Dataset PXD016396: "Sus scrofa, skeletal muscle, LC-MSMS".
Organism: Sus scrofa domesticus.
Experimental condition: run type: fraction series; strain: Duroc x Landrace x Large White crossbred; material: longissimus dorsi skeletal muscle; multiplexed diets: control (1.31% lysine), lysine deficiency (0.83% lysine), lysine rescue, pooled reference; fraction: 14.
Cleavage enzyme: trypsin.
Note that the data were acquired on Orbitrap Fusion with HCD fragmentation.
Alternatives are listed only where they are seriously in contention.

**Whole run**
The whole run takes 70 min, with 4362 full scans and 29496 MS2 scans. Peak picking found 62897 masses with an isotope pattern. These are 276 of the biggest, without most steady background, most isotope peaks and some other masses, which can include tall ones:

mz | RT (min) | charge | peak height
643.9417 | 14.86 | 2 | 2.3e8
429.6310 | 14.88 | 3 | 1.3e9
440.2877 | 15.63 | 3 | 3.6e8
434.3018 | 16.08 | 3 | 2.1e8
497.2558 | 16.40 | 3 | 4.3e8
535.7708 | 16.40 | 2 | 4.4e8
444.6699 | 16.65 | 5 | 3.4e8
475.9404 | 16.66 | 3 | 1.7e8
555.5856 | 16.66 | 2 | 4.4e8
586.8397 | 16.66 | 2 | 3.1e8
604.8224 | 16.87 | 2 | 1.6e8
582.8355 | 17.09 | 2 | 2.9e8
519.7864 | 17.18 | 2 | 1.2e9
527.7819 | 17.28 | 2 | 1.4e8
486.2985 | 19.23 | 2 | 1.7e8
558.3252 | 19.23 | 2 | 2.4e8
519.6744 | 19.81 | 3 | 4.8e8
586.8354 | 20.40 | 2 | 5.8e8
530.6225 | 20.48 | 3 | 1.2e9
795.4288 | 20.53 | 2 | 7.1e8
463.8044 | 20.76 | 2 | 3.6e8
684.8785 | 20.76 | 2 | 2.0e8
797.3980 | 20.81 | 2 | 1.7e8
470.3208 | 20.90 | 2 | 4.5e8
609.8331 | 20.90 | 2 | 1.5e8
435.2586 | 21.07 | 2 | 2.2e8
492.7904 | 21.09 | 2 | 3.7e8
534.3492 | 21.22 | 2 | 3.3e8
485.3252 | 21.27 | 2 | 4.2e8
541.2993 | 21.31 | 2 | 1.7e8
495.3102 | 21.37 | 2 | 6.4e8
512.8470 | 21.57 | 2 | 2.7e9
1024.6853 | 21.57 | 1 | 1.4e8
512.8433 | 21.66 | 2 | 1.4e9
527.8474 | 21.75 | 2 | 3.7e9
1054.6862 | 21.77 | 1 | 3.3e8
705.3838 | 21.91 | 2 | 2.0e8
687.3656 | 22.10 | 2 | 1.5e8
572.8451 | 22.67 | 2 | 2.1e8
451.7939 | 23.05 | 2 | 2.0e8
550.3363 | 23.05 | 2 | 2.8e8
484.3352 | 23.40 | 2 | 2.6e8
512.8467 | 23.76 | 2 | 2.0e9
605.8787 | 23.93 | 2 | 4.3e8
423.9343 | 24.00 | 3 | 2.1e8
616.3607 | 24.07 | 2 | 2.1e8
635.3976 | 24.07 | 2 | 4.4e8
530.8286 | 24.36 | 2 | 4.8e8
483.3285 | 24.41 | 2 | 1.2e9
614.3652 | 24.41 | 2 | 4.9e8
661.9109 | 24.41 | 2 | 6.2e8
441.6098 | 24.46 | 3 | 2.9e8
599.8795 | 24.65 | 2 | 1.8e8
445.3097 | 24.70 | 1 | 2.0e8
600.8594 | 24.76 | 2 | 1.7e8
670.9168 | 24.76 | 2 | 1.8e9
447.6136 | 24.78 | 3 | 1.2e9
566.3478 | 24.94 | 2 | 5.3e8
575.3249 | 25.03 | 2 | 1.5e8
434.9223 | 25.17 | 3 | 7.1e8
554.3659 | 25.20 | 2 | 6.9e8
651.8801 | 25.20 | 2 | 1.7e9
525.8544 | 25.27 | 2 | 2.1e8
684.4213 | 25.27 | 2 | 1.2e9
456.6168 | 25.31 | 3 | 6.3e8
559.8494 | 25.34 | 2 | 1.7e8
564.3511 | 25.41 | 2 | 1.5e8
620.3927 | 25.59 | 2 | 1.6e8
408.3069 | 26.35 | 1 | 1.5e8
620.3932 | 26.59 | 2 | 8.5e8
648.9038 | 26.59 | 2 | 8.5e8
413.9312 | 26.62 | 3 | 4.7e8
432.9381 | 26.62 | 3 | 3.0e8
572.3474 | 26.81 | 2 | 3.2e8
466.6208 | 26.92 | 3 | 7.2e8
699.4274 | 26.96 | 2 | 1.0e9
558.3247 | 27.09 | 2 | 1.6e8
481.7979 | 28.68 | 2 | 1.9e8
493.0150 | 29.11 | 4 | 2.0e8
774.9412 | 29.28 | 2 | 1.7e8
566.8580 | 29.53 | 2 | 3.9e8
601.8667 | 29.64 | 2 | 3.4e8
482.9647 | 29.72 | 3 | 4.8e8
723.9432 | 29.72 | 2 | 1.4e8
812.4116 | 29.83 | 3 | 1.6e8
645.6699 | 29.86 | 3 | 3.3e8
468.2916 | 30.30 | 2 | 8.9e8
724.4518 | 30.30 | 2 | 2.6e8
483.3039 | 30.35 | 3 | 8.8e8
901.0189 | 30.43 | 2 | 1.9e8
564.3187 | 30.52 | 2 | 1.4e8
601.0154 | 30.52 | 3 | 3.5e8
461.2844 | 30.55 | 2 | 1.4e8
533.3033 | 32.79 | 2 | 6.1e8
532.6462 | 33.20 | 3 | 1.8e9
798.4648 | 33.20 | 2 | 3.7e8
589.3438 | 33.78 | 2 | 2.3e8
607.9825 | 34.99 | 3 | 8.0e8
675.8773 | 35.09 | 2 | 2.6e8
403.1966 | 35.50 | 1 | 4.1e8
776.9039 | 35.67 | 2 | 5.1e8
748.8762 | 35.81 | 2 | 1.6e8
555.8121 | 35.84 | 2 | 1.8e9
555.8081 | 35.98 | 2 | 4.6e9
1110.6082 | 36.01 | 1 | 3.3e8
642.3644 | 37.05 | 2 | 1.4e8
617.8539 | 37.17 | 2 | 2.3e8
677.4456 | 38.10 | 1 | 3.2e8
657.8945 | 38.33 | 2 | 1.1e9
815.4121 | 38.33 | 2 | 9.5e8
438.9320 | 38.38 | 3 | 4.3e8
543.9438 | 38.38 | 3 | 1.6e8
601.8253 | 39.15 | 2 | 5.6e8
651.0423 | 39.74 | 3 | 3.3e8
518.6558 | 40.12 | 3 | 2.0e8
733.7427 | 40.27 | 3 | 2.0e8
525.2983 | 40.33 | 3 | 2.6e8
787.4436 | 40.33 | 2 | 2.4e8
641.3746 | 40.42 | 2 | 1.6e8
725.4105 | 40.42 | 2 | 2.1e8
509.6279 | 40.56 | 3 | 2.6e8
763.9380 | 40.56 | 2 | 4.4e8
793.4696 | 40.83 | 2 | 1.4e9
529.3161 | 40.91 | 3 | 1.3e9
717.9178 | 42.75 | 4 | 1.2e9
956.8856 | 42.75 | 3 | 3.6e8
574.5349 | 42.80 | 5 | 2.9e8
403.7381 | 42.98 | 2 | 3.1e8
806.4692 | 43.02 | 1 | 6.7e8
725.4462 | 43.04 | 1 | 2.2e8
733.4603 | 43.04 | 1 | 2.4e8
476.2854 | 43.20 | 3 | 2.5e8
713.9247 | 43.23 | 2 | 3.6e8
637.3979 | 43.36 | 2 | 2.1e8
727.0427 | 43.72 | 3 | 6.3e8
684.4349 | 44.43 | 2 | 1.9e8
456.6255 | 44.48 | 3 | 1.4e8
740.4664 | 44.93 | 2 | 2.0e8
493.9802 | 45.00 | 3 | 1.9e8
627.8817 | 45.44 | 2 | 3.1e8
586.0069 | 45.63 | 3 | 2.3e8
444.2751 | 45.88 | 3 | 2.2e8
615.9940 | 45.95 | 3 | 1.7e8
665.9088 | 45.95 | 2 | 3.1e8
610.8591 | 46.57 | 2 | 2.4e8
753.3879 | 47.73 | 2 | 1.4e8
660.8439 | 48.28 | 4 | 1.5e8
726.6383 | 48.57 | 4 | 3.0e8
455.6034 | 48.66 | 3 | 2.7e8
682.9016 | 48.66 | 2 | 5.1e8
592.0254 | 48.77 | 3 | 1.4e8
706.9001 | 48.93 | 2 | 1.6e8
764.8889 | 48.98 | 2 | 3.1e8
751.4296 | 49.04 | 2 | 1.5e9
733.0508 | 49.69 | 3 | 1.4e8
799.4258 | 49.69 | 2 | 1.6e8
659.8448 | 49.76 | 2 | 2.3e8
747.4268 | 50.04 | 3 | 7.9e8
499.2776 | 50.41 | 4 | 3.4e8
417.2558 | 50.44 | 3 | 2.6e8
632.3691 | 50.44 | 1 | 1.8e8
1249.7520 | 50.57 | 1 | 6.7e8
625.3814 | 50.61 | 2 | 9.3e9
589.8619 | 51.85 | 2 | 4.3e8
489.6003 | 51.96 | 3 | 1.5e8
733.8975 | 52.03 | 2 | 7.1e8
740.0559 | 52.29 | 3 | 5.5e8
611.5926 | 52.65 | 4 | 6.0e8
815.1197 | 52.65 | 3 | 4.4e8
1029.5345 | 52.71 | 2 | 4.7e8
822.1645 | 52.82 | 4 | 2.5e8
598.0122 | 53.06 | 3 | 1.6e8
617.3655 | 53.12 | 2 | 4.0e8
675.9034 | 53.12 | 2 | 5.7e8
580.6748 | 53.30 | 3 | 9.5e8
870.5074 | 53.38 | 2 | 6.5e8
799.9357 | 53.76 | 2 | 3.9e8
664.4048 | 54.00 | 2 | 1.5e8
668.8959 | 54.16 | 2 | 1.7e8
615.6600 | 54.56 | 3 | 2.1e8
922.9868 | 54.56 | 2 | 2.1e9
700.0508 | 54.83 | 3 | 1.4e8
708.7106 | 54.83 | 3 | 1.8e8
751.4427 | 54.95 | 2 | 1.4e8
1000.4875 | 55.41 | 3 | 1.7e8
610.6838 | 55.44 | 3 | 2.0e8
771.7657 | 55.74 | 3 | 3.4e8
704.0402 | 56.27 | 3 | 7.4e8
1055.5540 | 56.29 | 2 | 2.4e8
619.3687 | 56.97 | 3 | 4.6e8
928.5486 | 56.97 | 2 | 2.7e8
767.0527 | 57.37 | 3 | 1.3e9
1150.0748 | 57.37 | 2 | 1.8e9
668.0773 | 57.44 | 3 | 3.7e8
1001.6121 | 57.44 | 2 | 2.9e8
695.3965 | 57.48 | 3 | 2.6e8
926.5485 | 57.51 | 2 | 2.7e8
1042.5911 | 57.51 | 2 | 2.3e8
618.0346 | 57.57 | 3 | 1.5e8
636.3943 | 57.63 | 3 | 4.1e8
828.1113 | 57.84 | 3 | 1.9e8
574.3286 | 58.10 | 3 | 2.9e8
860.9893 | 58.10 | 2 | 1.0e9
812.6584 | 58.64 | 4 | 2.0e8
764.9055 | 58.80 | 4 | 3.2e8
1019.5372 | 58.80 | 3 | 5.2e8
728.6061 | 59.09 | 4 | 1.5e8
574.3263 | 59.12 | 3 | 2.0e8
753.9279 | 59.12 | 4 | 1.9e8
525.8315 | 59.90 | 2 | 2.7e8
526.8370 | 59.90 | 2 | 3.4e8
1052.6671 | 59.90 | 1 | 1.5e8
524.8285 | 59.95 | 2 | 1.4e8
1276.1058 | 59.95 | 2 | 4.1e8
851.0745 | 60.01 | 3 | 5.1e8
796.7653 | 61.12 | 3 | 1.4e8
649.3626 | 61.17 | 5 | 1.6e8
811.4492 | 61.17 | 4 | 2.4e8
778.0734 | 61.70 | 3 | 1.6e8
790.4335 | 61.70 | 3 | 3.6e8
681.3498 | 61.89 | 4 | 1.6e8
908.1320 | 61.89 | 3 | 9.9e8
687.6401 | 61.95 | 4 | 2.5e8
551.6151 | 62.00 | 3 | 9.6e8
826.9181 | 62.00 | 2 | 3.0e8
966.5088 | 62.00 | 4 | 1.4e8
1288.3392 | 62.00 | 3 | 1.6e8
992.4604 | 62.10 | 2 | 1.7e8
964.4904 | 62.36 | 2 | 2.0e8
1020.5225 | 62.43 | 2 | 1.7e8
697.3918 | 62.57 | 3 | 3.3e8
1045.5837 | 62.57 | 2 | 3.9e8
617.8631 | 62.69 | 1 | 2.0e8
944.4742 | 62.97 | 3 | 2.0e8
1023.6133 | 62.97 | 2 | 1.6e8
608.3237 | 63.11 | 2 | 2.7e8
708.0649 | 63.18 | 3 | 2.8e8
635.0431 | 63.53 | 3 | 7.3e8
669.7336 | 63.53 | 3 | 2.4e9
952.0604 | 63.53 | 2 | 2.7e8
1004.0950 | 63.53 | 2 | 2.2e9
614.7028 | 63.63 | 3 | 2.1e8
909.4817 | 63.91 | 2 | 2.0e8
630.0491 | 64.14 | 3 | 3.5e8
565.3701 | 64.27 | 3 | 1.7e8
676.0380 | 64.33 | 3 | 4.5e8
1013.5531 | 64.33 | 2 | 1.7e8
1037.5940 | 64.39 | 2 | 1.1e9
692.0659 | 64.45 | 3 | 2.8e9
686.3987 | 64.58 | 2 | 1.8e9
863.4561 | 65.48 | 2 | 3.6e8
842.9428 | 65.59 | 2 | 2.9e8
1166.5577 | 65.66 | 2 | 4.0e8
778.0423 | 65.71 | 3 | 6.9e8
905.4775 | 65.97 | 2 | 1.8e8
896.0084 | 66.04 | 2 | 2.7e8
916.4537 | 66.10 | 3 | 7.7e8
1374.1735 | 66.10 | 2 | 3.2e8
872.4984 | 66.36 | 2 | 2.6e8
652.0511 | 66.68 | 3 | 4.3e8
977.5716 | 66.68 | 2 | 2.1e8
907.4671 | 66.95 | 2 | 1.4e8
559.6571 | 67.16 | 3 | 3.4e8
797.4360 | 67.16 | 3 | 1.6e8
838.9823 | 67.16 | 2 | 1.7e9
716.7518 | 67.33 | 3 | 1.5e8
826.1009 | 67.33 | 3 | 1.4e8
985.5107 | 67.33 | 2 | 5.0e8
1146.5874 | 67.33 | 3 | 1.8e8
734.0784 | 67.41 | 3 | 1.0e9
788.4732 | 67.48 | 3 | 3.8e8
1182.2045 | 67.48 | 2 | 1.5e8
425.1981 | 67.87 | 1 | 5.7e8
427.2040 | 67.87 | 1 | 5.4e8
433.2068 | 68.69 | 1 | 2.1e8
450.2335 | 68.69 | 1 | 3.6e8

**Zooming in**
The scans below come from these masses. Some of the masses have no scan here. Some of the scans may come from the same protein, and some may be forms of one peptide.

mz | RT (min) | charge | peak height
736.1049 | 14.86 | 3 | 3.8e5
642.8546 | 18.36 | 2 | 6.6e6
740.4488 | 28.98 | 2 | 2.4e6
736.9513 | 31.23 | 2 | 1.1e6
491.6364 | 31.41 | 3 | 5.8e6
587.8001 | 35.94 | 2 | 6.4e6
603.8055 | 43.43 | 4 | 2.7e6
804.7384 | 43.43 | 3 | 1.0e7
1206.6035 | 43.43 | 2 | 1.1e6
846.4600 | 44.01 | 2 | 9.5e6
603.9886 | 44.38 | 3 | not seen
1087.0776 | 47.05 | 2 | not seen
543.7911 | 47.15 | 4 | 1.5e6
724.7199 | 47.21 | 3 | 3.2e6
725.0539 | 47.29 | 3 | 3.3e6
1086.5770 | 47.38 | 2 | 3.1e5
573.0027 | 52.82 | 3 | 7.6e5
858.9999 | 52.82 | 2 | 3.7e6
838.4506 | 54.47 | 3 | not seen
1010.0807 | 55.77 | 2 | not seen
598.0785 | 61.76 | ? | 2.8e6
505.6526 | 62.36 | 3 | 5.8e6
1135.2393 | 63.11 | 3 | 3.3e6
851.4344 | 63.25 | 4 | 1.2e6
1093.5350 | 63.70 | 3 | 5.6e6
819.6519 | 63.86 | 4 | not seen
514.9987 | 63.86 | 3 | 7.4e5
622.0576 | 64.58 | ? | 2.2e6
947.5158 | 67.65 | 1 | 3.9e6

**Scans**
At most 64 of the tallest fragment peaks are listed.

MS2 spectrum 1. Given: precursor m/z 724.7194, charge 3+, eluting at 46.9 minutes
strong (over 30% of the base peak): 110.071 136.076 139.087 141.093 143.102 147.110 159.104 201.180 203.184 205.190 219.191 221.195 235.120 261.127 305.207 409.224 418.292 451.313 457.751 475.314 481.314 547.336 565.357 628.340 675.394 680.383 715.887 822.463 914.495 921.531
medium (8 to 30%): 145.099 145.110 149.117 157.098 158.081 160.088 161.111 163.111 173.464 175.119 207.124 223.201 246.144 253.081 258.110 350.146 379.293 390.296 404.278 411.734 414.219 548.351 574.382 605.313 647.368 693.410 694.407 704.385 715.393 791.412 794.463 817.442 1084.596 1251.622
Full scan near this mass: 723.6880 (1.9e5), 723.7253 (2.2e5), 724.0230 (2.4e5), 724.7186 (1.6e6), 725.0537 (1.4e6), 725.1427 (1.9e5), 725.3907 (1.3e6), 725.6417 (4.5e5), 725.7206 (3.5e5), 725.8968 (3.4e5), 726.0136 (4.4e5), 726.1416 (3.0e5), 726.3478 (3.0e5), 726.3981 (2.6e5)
Call: (+304.21)-IEQFVYSSPHDNK(+304.21) (prob. 99%)
Annotation: 110.07 is imm H; 136.08 is imm Y; 350.15 is int(PHD); 390.30 is a1; 409.22 is y4²⁺; 418.29 is b1; 451.31 is y1; 457.75 is y5²⁺; 547.34 is b2; 565.36 is y2; 675.39 is b3; 680.38 is y3; 794.46 is a4; 817.44 is y4; 822.46 is b4; 914.50 is y5; 921.53 is b5; 1084.60 is b6; 1251.62 is y8

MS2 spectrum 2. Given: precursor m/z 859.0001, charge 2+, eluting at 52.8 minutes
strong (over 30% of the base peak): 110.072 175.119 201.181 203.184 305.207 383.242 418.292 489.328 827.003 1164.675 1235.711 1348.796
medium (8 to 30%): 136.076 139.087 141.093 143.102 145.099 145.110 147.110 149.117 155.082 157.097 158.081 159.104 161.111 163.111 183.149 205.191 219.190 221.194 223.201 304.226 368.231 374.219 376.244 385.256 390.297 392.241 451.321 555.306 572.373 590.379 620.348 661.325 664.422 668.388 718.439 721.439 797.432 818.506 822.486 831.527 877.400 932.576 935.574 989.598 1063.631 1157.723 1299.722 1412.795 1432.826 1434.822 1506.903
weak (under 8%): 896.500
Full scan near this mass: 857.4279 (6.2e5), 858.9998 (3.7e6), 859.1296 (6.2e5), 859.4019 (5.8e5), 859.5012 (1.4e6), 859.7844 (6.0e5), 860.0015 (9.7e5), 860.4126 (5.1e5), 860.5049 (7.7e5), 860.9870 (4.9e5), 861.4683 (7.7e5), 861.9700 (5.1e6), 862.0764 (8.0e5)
Call: (+304.21)-LATQLTGPVM(+15.99)PIR (prob. 99%)
Annotation: 175.12 is y1; 368.23 is y3-NH3; 385.26 is y3; 390.30 is a1; 418.29 is b1; 489.33 is b2; 555.31 is y10-H2O²⁺; 572.37 is b3-H2O; 590.38 is b3; 718.44 is b4; 721.44 is y7-CH4SO; 822.49 is y8-CH4SO; 827.00 is precursor-CH4SO²⁺; 831.53 is b5; 932.58 is b6; 935.57 is y9-CH4SO; 989.60 is b7; 1063.63 is y10-CH4SO; 1164.68 is y11-CH4SO; 1235.71 is y12-CH4SO; 1299.72 is y12; 1412.80 is b11-NH3

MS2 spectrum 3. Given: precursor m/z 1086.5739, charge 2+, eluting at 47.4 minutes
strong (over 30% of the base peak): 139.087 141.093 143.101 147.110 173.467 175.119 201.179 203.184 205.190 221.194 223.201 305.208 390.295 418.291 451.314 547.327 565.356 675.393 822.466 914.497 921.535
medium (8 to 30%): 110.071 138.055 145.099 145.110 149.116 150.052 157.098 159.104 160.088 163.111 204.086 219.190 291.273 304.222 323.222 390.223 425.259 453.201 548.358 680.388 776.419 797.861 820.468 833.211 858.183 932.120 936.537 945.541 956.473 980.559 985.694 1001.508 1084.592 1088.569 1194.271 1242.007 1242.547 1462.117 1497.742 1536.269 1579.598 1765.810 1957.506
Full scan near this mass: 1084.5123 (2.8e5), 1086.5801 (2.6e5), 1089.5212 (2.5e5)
The same neutral mass as scan 1, at another charge. The peaks in common include that scan's b3, b4, b5, b6, y1, y2, y3 and y5.
Call: (+304.21)-IEQFVYSSPHDNK(+304.21) (prob. 99%)
Annotation: 110.07 is imm H; 390.30 is a1; 418.29 is b1; 451.31 is y1; 547.33 is b2; 565.36 is y2; 675.39 is b3; 680.39 is y3; 822.47 is b4; 914.50 is y5; 921.54 is b5; 1001.51 is y6; 1084.59 is b6; 1088.57 is y7; 1497.74 is y10

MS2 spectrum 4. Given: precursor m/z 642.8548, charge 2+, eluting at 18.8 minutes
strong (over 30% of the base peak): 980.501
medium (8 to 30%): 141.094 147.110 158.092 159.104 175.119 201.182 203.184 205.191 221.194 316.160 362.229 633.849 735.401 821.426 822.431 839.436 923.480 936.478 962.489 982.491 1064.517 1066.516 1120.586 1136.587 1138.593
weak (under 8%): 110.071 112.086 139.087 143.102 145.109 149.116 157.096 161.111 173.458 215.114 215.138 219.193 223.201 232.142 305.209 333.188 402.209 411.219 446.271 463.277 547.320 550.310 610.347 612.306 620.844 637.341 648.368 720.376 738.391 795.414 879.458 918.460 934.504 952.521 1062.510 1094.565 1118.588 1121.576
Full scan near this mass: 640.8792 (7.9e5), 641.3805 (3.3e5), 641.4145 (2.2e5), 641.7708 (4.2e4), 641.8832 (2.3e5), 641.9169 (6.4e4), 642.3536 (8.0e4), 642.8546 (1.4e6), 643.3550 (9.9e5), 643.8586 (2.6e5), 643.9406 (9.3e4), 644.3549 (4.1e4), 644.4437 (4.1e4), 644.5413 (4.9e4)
Call: (+304.21)-GTSSTTITGR (prob. 99%)
Annotation: 112.09 is imm R-NH3; 158.09 is y1-NH3; 175.12 is y1; 215.11 is y2-NH3; 232.14 is y2; 316.16 is y3-NH3; 333.19 is y3; 362.23 is b1; 446.27 is y4; 463.28 is b2; 547.32 is y5; 550.31 is b3; 633.85 is precursor-H2O²⁺; 637.34 is b4; 648.37 is y6; 720.38 is b5-H2O; 735.40 is y7; 738.39 is b5; 821.43 is b6-H2O; 822.43 is y8; 839.44 is b6; 923.48 is y9; 934.50 is b7-H2O; 952.52 is b7

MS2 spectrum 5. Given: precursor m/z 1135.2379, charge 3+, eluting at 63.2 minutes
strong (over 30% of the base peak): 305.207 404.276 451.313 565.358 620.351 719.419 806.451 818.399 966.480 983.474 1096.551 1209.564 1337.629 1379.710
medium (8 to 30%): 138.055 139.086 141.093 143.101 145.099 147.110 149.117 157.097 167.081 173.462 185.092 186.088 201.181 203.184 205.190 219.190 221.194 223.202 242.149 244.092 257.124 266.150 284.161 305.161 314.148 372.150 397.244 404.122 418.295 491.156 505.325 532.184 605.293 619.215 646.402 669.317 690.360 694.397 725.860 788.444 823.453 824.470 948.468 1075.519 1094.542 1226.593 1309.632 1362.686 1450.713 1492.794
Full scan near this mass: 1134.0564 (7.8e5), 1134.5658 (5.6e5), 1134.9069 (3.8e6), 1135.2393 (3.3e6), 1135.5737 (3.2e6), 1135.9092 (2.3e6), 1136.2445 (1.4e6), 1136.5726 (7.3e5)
Call: (+304.21)-VTDVSC(+57.02)QDQIQGAGFLPSVLC(+57.02)EENK(+304.21) isolated at M+1 (prob. 99%)
Annotation: 157.10 is int(PS-CO); 167.08 is int(PS-H2O); 185.09 is int(PS); 186.09 is int(QG); 242.15 is int(QI); 244.09 is int(QD); 257.12 is int(QGA); 266.15 is int(PSV-H2O); 284.16 is int(PSV); 372.15 is int(QDQ); 397.24 is int(LPSV); 404.12 is int(C(+57.02)QD); 404.28 is b1; 451.31 is y1; 491.16 is int(SC(+57.02)QD); 505.33 is b2; 565.36 is y2; 620.35 is b3; 690.36 is y9²⁺; 694.40 is y3; 719.42 is b4; 788.44 is b5-H2O; 806.45 is b5; 823.45 is y4; 948.47 is b6-H2O; 966.48 is b6; 983.47 is y5; 1094.54 is b7; 1096.55 is y6; 1209.56 is b8; 1309.63 is a9; 1337.63 is b9; 1362.69 is y9-NH3; 1379.71 is y9; 1450.71 is b10; 1492.79 is y10

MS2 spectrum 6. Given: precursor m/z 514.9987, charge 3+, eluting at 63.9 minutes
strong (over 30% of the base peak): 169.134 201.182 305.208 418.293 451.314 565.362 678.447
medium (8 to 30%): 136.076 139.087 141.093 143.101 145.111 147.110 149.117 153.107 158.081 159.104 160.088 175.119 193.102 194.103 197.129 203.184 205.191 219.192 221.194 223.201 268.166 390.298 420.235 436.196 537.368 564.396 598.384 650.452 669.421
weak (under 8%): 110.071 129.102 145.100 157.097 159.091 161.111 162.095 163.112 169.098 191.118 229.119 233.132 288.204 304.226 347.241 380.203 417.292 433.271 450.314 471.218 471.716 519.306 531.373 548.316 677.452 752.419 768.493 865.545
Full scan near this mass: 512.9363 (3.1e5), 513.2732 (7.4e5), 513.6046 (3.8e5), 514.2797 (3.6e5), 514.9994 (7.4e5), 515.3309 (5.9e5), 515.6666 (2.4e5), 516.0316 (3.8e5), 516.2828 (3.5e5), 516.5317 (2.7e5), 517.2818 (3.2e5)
Call: (+304.21)-LFLPVAFK(+304.21) (prob. 99%)
Annotation: 169.13 is int(PV-CO); 197.13 is int(PV); 268.17 is int(PVA); 390.30 is a1; 418.29 is b1; 433.27 is y5²⁺; 451.31 is y1; 537.37 is a2; 565.36 is b2; 598.38 is y2; 650.45 is a3; 669.42 is y3; 678.45 is b3; 768.49 is y4; 865.55 is y5

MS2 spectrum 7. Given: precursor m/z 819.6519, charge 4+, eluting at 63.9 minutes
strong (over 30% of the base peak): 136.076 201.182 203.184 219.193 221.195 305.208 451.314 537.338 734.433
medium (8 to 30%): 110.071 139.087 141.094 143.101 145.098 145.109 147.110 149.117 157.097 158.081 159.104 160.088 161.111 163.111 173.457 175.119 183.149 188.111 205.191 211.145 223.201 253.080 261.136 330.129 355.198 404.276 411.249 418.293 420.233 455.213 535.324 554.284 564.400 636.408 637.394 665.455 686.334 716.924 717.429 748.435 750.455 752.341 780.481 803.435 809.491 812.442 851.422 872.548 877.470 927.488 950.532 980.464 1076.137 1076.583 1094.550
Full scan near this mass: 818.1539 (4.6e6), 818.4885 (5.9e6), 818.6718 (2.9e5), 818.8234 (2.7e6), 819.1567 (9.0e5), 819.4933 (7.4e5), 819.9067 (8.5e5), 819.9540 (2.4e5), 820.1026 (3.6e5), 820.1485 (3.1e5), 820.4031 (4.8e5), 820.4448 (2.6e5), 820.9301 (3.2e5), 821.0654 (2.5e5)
Call: (+304.21)-TADC(+57.02)VENMEYFQPIYVYNPGEK(+304.21) (prob. 55%)
Annotation: 136.08 is imm Y; 451.31 is y1; 637.39 is y3; 734.43 is y4; 752.34 is b4; 851.42 is b5; 980.46 is b6

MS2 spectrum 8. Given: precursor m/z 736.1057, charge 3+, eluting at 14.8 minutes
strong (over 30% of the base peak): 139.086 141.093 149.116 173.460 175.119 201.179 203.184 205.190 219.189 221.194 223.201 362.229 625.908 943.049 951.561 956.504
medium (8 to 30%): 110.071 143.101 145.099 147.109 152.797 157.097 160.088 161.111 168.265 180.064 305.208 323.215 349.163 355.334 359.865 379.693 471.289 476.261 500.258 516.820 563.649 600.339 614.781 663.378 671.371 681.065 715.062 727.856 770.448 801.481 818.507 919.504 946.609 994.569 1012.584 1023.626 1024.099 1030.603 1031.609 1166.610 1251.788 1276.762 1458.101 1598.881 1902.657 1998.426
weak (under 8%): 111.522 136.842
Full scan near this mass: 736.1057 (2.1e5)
Call: (+304.21)-GHTAVADK(+304.21)PNK(+304.21)R (prob. 90%)
Annotation: 110.07 is imm H; 175.12 is y1; 362.23 is b1; 471.29 is a2; 600.34 is b3; 625.91 is y5²⁺; 671.37 is b4; 770.45 is b5; 801.48 is y4-NH3; 818.51 is y4; 956.50 is b7

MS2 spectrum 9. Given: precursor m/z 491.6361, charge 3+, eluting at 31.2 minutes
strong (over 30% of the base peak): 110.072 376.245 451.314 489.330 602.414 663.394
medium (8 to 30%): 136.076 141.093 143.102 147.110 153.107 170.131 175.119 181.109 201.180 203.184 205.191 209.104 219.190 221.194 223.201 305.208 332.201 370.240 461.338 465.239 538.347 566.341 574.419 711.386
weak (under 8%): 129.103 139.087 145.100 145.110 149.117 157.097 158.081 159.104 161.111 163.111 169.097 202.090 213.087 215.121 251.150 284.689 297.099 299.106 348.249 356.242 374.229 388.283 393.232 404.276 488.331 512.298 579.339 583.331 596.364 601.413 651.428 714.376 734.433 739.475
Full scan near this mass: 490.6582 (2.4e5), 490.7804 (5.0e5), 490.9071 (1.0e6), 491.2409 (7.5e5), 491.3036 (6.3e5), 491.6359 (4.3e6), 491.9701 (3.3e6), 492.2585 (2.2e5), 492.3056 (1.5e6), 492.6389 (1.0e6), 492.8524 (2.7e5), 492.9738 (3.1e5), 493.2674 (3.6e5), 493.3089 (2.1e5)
Call: (+304.21)-ALLHAPDK(+304.21) (prob. 99%)
Annotation: 110.07 is imm H; 169.10 is int(AP); 181.11 is int(HA-CO); 209.10 is int(HA); 213.09 is int(PD); 251.15 is int(LH); 332.20 is y3²⁺; 348.25 is a1; 370.24 is b4²⁺; 376.25 is b1; 451.31 is y1; 461.34 is a2; 489.33 is b2; 566.34 is y2; 574.42 is a3; 602.41 is b3; 663.39 is y3; 734.43 is y4; 739.48 is b4

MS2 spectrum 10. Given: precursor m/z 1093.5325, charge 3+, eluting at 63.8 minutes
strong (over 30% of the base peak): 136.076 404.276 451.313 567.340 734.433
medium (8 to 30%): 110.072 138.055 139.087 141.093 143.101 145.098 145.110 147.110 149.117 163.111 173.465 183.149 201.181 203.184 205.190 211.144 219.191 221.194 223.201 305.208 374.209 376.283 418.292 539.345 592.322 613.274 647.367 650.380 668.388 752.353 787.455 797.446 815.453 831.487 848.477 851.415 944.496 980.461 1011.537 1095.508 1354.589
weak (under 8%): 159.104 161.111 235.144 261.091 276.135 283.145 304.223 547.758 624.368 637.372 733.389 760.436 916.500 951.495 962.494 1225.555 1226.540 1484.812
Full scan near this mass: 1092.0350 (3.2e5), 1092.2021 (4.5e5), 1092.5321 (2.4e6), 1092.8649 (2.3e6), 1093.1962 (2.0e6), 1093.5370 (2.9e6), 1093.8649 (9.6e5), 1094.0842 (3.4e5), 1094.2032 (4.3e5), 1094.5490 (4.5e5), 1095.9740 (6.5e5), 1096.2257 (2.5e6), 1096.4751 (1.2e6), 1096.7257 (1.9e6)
Call: (+304.21)-TADC(+57.02)VENMEYFQPIYVYNPGEK(+304.21) isolated at M+3 (prob. 98%)
Annotation: 136.08 is imm Y; 374.21 is int(PIY); 451.31 is y1; 592.32 is b3; 637.37 is y3; 734.43 is y4; 752.35 is b4; 848.48 is y5; 851.42 is b5; 980.46 is b6; 1011.54 is y6; 1225.56 is b8; 1354.59 is b9

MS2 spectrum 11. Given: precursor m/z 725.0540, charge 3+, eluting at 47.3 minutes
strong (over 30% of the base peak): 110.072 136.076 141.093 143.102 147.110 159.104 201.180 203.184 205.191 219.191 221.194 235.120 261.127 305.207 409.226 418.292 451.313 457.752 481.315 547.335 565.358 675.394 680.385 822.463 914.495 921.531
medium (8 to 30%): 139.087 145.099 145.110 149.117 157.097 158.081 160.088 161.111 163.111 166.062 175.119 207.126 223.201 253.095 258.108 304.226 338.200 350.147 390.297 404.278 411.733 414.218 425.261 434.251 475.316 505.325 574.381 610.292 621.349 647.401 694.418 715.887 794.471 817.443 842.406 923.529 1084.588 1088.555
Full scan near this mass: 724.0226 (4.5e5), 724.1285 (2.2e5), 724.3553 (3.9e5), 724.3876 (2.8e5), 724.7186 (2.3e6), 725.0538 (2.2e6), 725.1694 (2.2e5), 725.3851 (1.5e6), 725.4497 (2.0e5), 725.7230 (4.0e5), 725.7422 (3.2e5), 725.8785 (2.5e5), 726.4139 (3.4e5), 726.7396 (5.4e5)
Call: (+304.21)-IEQFVYSSPHDNK(+304.21) isolated at M+1 (prob. 99%)
Annotation: 110.07 is imm H; 136.08 is imm Y; 235.12 is int(PH); 258.11 is int(EQ); 350.15 is int(PHD); 390.30 is a1; 409.23 is y4²⁺; 418.29 is b1; 451.31 is y1; 457.75 is y5²⁺; 547.34 is b2; 565.36 is y2; 647.40 is a3; 675.39 is b3; 680.39 is y3; 794.47 is a4; 817.44 is y4; 822.46 is b4; 914.50 is y5; 921.53 is b5; 1084.59 is b6; 1088.56 is y7

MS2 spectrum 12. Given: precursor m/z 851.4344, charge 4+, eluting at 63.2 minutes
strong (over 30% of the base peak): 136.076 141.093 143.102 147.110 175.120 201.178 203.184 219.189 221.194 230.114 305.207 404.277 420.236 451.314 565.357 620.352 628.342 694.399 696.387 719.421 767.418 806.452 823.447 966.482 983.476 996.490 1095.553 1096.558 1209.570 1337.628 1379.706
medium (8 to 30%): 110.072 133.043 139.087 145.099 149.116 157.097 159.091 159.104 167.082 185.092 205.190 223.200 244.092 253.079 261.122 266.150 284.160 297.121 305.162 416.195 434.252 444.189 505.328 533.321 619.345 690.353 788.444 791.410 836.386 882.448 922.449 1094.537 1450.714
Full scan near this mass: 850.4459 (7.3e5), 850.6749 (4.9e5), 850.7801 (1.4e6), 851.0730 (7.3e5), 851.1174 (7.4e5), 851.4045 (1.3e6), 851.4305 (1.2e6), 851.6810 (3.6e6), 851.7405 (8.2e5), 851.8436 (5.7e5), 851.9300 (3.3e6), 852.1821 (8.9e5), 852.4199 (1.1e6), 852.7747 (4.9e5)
Call: (+304.21)-VTDVSC(+57.02)QDQIQGAGFLPSVLC(+57.02)EENK(+304.21) (prob. 99%)
Annotation: 133.04 is imm C(cam); 266.15 is int(PSV-H2O); 284.16 is int(PSV); 404.28 is b1; 451.31 is y1; 505.33 is b2; 565.36 is y2; 620.35 is b3; 690.35 is y9²⁺; 694.40 is y3; 719.42 is b4; 788.44 is b5-H2O; 806.45 is b5; 823.45 is y4; 966.48 is b6; 983.48 is y5; 1094.54 is b7; 1096.56 is y6; 1209.57 is b8; 1337.63 is b9; 1379.71 is y9; 1450.71 is b10

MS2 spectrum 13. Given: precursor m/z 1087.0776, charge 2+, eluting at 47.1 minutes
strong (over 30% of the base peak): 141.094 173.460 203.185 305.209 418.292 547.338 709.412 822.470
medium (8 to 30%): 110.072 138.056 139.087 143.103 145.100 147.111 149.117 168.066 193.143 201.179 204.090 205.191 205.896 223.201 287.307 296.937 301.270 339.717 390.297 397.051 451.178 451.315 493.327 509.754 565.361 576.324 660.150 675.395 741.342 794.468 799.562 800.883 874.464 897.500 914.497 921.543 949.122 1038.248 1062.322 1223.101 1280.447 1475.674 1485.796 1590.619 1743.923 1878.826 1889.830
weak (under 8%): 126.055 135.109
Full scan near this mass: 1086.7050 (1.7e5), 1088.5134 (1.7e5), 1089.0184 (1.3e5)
Call: (+304.21)-IEQFVYSSPHDNK(+304.21) isolated at M+1 (prob. 99%)
Annotation: 110.07 is imm H; 305.21 is cleaved tag; 390.30 is a1; 418.29 is b1; 451.32 is y1; 547.34 is b2; 565.36 is y2; 675.40 is b3; 794.47 is a4; 822.47 is b4; 914.50 is y5; 921.54 is b5

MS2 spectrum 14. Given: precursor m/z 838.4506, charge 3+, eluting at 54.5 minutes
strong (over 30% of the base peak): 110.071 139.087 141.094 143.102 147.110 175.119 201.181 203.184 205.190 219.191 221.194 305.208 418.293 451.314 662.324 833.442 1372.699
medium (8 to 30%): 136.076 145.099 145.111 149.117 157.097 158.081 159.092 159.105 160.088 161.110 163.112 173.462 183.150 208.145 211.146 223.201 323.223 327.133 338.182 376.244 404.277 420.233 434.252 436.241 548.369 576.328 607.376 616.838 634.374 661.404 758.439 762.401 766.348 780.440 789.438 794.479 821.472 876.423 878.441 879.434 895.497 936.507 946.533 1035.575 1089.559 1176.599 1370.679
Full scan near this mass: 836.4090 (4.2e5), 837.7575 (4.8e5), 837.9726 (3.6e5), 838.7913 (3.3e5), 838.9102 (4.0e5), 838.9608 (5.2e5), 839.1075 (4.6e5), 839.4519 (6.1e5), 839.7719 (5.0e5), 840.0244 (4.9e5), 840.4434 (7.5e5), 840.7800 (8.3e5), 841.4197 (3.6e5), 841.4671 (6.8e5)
Call: (+304.21)-EAAWAITNATSGGSAEQIK(+304.21) (prob. 90%)
Annotation: 159.09 is imm W; 434.25 is b1; 451.31 is y1; 576.33 is b3; 762.40 is b4; 833.44 is b5; 946.53 is b6

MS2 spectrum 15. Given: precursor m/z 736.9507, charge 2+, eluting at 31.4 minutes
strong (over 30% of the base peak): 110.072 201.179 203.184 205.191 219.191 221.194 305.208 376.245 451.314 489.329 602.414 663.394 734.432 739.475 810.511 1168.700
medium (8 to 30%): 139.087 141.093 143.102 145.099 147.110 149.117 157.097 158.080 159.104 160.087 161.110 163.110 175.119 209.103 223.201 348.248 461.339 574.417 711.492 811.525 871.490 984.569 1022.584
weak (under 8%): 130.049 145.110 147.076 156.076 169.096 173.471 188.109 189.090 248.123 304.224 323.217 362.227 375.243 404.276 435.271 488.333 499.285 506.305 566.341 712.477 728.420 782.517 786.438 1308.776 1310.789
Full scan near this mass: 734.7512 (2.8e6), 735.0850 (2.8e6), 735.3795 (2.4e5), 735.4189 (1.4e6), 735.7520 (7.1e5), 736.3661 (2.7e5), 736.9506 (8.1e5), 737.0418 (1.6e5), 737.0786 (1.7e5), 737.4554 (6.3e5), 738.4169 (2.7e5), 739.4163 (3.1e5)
The same neutral mass as scan 9, at another charge and at about the same time. Recurring here: that scan's b1, b2, b3, b4, y1, y2, y3 and y4.
Call: (+304.21)-ALLHAPDK(+304.21) (prob. 99%)
Annotation: 110.07 is imm H; 169.10 is int(AP); 209.10 is int(HA); 348.25 is a1; 376.25 is b1; 435.27 is int(LLHA); 451.31 is y1; 461.34 is a2; 489.33 is b2; 566.34 is y2; 574.42 is a3; 602.41 is b3; 663.39 is y3; 734.43 is y4; 739.48 is b4; 782.52 is a5; 810.51 is b5; 871.49 is y5; 984.57 is y6; 1022.58 is b7

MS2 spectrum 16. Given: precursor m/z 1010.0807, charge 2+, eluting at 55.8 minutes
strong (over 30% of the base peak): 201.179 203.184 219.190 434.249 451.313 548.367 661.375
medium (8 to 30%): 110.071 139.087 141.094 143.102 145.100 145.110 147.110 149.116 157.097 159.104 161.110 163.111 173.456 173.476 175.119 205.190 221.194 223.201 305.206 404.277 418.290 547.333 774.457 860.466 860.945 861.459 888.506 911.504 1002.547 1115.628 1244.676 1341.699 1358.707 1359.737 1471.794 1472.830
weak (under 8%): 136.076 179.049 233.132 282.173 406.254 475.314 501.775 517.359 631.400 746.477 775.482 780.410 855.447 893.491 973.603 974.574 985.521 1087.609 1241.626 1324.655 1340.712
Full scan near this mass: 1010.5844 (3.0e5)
Call: (+304.21)-ELNLNNIENIPK(+304.21) (prob. 99%)
Annotation: 406.25 is a1; 434.25 is b1; 451.31 is y1; 547.33 is b2; 548.37 is y2; 661.38 is b3; 774.46 is b4; 775.48 is y4; 888.51 is b5; 985.52 is b6-NH3; 1002.55 is b6; 1115.63 is b7; 1244.68 is b8; 1340.71 is b9-H2O; 1341.70 is b9-NH3; 1358.71 is b9; 1471.79 is b10; 1472.83 is y10

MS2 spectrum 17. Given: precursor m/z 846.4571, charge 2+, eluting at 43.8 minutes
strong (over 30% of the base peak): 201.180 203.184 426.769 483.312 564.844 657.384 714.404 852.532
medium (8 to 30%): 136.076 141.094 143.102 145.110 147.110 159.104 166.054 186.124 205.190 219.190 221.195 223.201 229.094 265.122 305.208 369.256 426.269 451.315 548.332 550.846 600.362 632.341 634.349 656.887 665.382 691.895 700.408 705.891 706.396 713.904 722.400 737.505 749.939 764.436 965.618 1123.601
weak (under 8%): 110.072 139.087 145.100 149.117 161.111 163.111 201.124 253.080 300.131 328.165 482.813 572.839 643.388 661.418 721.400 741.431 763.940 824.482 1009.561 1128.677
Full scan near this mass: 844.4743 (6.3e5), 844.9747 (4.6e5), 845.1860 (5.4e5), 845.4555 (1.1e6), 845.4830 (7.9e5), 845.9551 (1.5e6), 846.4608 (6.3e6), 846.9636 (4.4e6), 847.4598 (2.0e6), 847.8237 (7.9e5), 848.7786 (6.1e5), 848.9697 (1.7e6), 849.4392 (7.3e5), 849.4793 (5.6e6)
Call: no confident match

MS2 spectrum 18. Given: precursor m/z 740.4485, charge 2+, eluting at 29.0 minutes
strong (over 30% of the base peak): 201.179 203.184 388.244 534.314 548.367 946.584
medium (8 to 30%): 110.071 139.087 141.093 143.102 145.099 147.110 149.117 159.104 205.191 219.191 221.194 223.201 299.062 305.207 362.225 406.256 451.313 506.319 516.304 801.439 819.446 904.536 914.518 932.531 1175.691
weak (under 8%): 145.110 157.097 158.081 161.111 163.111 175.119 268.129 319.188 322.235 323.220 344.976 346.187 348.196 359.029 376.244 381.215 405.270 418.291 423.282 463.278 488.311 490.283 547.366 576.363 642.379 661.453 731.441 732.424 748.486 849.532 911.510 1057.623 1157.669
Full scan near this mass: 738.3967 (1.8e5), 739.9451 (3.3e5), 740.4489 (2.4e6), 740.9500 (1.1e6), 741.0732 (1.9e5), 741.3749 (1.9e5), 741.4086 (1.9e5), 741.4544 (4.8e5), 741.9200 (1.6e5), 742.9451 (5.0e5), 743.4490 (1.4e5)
Call: (+304.21)-TQPTSLPK(+304.21) (prob. 99%)
Annotation: 406.26 is b1; 451.31 is y1; 506.32 is a2; 516.30 is b2-H2O; 534.31 is b2; 548.37 is y2; 661.45 is y3; 731.44 is precursor-H2O²⁺; 732.42 is b4; 748.49 is y4; 801.44 is b5-H2O; 819.45 is b5; 849.53 is y5; 904.54 is a6; 914.52 is b6-H2O; 932.53 is b6; 946.58 is y6; 1057.62 is y7-NH3

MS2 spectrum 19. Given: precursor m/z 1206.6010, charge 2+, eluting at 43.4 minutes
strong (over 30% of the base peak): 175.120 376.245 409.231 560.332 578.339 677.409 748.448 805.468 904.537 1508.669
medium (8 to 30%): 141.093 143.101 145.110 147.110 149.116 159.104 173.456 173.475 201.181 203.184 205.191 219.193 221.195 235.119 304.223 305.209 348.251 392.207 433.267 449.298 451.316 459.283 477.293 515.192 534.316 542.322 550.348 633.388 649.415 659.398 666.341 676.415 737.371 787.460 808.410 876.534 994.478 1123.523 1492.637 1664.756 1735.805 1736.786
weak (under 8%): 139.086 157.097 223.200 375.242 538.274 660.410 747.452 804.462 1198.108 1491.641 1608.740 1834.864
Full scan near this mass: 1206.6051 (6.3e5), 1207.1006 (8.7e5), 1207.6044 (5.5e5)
Call: (+304.21)-ATTVAGVPC(+57.02)QEWAAQEPHR (prob. 99%)
Annotation: 157.10 is int(GV); 175.12 is y1; 235.12 is int(PH); 348.25 is a1; 376.25 is b1; 392.21 is y3-NH3; 409.23 is y3; 449.30 is a2; 459.28 is b2-H2O; 477.29 is b2; 515.19 is int(PC(+57.02)QE); 538.27 is y4; 550.35 is a3; 560.33 is b3-H2O; 578.34 is b3; 649.42 is a4; 659.40 is b4-H2O; 666.34 is y5; 677.41 is b4; 737.37 is y6; 748.45 is b5; 787.46 is b6-H2O; 805.47 is b6; 808.41 is y7; 904.54 is b7; 994.48 is y8; 1123.52 is y9; 1198.11 is precursor-NH3²⁺; 1491.64 is y12-NH3; 1492.64 is y12-NH3 M+1; 1508.67 is y12; 1664.76 is y14; 1735.81 is y15; 1834.86 is y16

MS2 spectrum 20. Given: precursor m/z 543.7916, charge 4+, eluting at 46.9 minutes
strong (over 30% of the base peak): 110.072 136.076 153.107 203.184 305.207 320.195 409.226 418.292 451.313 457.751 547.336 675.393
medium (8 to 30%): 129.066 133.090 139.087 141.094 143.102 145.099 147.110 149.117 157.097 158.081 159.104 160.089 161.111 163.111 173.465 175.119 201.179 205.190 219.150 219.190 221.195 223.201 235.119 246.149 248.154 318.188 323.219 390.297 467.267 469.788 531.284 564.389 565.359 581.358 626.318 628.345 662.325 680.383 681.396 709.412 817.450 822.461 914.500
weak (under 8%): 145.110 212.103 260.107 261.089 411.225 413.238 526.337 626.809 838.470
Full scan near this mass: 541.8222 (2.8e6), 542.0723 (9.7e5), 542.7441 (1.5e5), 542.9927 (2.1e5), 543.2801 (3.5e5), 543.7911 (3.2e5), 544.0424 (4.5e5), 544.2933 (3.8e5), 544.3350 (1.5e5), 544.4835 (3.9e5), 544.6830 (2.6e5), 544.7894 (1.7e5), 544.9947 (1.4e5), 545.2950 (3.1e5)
Same neutral mass as scan 1, in a different charge state and at about the same time. Recurring here: scan 1's b4, y1, y2, y3, y4, y4²⁺, y5 and y5²⁺.
Call: (+304.21)-IEQFVYSSPHDNK(+304.21) (prob. 99%)
Annotation: 110.07 is imm H; 136.08 is imm Y; 235.12 is int(PH); 390.30 is a1; 409.23 is y4²⁺; 418.29 is b1; 451.31 is y1; 457.75 is y5²⁺; 547.34 is b2; 565.36 is y2; 626.32 is y8²⁺; 675.39 is b3; 680.38 is y3; 817.45 is y4; 822.46 is b4; 914.50 is y5

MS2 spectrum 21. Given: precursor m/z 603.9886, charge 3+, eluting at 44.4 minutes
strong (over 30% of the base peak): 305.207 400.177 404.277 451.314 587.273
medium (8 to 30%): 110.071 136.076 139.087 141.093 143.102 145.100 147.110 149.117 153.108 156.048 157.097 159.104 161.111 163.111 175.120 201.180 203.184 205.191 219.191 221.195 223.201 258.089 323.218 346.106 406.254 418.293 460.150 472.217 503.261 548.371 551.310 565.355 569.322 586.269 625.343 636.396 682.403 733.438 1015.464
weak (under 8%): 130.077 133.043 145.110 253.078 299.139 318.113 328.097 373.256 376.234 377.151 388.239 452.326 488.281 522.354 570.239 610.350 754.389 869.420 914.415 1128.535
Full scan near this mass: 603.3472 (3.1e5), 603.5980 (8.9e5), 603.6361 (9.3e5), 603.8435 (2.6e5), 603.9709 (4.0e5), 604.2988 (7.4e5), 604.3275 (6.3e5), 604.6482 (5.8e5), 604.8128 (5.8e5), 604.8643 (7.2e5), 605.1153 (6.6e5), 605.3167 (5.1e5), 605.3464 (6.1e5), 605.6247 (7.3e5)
Call: (+304.21)-TYILTC(+57.02)EHDVVR (prob. 99%)
Annotation: 110.07 is imm H; 133.04 is imm C(cam); 136.08 is imm Y; 175.12 is y1; 373.26 is y3; 406.25 is b1; 488.28 is y4; 551.31 is b2-H2O; 569.32 is b2; 625.34 is y5; 682.40 is b3; 754.39 is y6; 914.42 is y7; 1015.46 is y8; 1128.54 is y9

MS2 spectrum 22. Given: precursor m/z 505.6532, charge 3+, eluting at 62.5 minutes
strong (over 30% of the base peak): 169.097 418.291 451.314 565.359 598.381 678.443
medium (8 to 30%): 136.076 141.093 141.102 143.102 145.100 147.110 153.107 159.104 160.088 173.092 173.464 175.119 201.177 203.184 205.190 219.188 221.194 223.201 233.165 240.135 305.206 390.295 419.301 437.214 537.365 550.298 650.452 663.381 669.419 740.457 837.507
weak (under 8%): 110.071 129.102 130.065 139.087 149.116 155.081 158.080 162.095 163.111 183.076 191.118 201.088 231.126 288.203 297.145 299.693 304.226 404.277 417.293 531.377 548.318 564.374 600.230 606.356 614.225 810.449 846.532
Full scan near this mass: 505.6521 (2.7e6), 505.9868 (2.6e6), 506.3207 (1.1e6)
Call: (+304.21)-LFLPAAFK(+304.21) (prob. 99%)
Annotation: 141.10 is int(PA-CO); 169.10 is int(PA); 299.69 is y2²⁺; 390.30 is a1; 418.29 is b1; 451.31 is y1; 537.37 is a2; 565.36 is b2; 598.38 is y2; 650.45 is a3; 669.42 is y3; 678.44 is b3; 740.46 is y4; 837.51 is y5; 846.53 is b5

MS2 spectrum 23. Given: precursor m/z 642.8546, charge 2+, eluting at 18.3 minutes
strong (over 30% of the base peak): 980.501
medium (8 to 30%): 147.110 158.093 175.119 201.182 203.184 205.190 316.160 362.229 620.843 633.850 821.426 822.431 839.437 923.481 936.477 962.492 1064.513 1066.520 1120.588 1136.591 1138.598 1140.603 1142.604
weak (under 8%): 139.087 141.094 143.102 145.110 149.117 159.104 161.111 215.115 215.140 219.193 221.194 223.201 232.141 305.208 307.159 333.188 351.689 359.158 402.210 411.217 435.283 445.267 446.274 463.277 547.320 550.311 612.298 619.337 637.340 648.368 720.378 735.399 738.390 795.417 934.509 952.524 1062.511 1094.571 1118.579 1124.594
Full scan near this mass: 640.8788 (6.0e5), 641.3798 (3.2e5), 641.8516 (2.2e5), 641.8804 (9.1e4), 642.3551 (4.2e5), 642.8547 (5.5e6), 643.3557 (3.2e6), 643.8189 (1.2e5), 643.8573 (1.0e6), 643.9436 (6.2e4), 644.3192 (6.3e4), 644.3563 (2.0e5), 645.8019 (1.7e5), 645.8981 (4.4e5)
The same precursor as scan 4 and at about the same time. The peaks in common include scan 4's y2, y3, y4, y5, y6, y7, y8 and y9.
Call: (+304.21)-GTSSTTITGR (prob. 99%)
Annotation: 158.09 is y1-NH3; 175.12 is y1; 215.12 is y2-NH3; 232.14 is y2; 316.16 is y3-NH3; 333.19 is y3; 362.23 is b1; 435.28 is a2; 445.27 is b2-H2O; 446.27 is y4; 463.28 is b2; 547.32 is y5; 550.31 is b3; 619.34 is b4-H2O; 633.85 is precursor-H2O²⁺; 637.34 is b4; 648.37 is y6; 720.38 is b5-H2O; 735.40 is y7; 738.39 is b5; 821.43 is b6-H2O; 822.43 is y8; 839.44 is b6; 923.48 is y9; 934.51 is b7-H2O; 952.52 is b7

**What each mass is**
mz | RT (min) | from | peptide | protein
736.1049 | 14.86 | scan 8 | (+304.21)-GHTAVADK(+304.21)PNK(+304.21)R | Microtubule-associated protein (A0A480TI18)
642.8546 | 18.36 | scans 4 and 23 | (+304.21)-GTSSTTITGR | PLG
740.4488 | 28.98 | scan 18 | (+304.21)-TQPTSLPK(+304.21) | Microtubule-associated protein (A0A480TI18)
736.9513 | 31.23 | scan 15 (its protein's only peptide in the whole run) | (+304.21)-ALLHAPDK(+304.21) | NID1 (rests on one peptide)
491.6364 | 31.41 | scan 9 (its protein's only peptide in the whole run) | (+304.21)-ALLHAPDK(+304.21) | NID1 (rests on one peptide)
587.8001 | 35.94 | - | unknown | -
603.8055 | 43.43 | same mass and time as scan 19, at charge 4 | (+304.21)-ATTVAGVPC(+57.02)QEWAAQEPHR | PLG
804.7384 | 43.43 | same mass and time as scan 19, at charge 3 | (+304.21)-ATTVAGVPC(+57.02)QEWAAQEPHR | PLG
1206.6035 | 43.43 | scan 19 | (+304.21)-ATTVAGVPC(+57.02)QEWAAQEPHR | PLG
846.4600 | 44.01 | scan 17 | unknown | -
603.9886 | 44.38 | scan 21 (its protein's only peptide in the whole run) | (+304.21)-TYILTC(+57.02)EHDVVR | Neutral cholesterol ester hydrolase 1 (A0A8D1XYH7) (rests on one peptide)
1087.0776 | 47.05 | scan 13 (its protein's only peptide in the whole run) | (+304.21)-IEQFVYSSPHDNK(+304.21) isolated at M+1 | SARS1 (rests on one peptide)
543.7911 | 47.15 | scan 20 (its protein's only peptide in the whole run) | (+304.21)-IEQFVYSSPHDNK(+304.21) | SARS1 (rests on one peptide)
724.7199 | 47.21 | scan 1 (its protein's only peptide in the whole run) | (+304.21)-IEQFVYSSPHDNK(+304.21) | SARS1 (rests on one peptide)
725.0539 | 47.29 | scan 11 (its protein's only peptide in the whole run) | (+304.21)-IEQFVYSSPHDNK(+304.21) isolated at M+1 | SARS1 (rests on one peptide)
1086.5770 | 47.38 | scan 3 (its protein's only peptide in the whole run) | (+304.21)-IEQFVYSSPHDNK(+304.21) | SARS1 (rests on one peptide)
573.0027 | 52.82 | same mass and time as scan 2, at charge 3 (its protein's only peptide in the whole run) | (+304.21)-LATQLTGPVM(+15.99)PIR | 60S ribosomal protein L13 (A0A8D0RLQ4) (rests on one peptide)
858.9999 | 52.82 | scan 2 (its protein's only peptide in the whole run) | (+304.21)-LATQLTGPVM(+15.99)PIR | 60S ribosomal protein L13 (A0A8D0RLQ4) (rests on one peptide)
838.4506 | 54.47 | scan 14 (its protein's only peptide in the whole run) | (+304.21)-EAAWAITNATSGGSAEQIK(+304.21) | KPNA1 (rests on one peptide)
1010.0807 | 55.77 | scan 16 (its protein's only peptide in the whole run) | (+304.21)-ELNLNNIENIPK(+304.21) | Leiomodin-3 (A0A4X1VCX9) (rests on one peptide)
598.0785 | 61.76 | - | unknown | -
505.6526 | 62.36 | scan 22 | (+304.21)-LFLPAAFK(+304.21) | ART3
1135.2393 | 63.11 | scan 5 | (+304.21)-VTDVSC(+57.02)QDQIQGAGFLPSVLC(+57.02)EENK(+304.21) isolated at M+1 | Microtubule-associated protein (A0A480TI18)
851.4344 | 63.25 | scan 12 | (+304.21)-VTDVSC(+57.02)QDQIQGAGFLPSVLC(+57.02)EENK(+304.21) | Microtubule-associated protein (A0A480TI18)
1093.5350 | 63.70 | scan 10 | (+304.21)-TADC(+57.02)VENMEYFQPIYVYNPGEK(+304.21) isolated at M+3 | ART3
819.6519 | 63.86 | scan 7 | (+304.21)-TADC(+57.02)VENMEYFQPIYVYNPGEK(+304.21) (uncertain) | ART3, if the peptide is right
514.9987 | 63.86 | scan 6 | (+304.21)-LFLPVAFK(+304.21) | a variant or close relative of ART3
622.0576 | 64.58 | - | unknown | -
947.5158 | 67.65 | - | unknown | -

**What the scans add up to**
- Scans 4, 19 and 23: 2 peptides of Plasminogen (PLG, P06867). These scans cover residues 387-396 and 493-511 of its 809 residues.
- Scans 5, 8, 12 and 18: 3 peptides of Microtubule-associated protein (A0A480TI18). These scans cover residues 1274-1298, 1304-1315 and 1798-1805 of its 2298 residues.
- Scans 6, 10 and 22: 3 peptides of NAD(P)(+)--arginine ADP-ribosyltransferase (ART3, A0A4X1SYL8) or of its close relatives. Scan 7 may belong here too.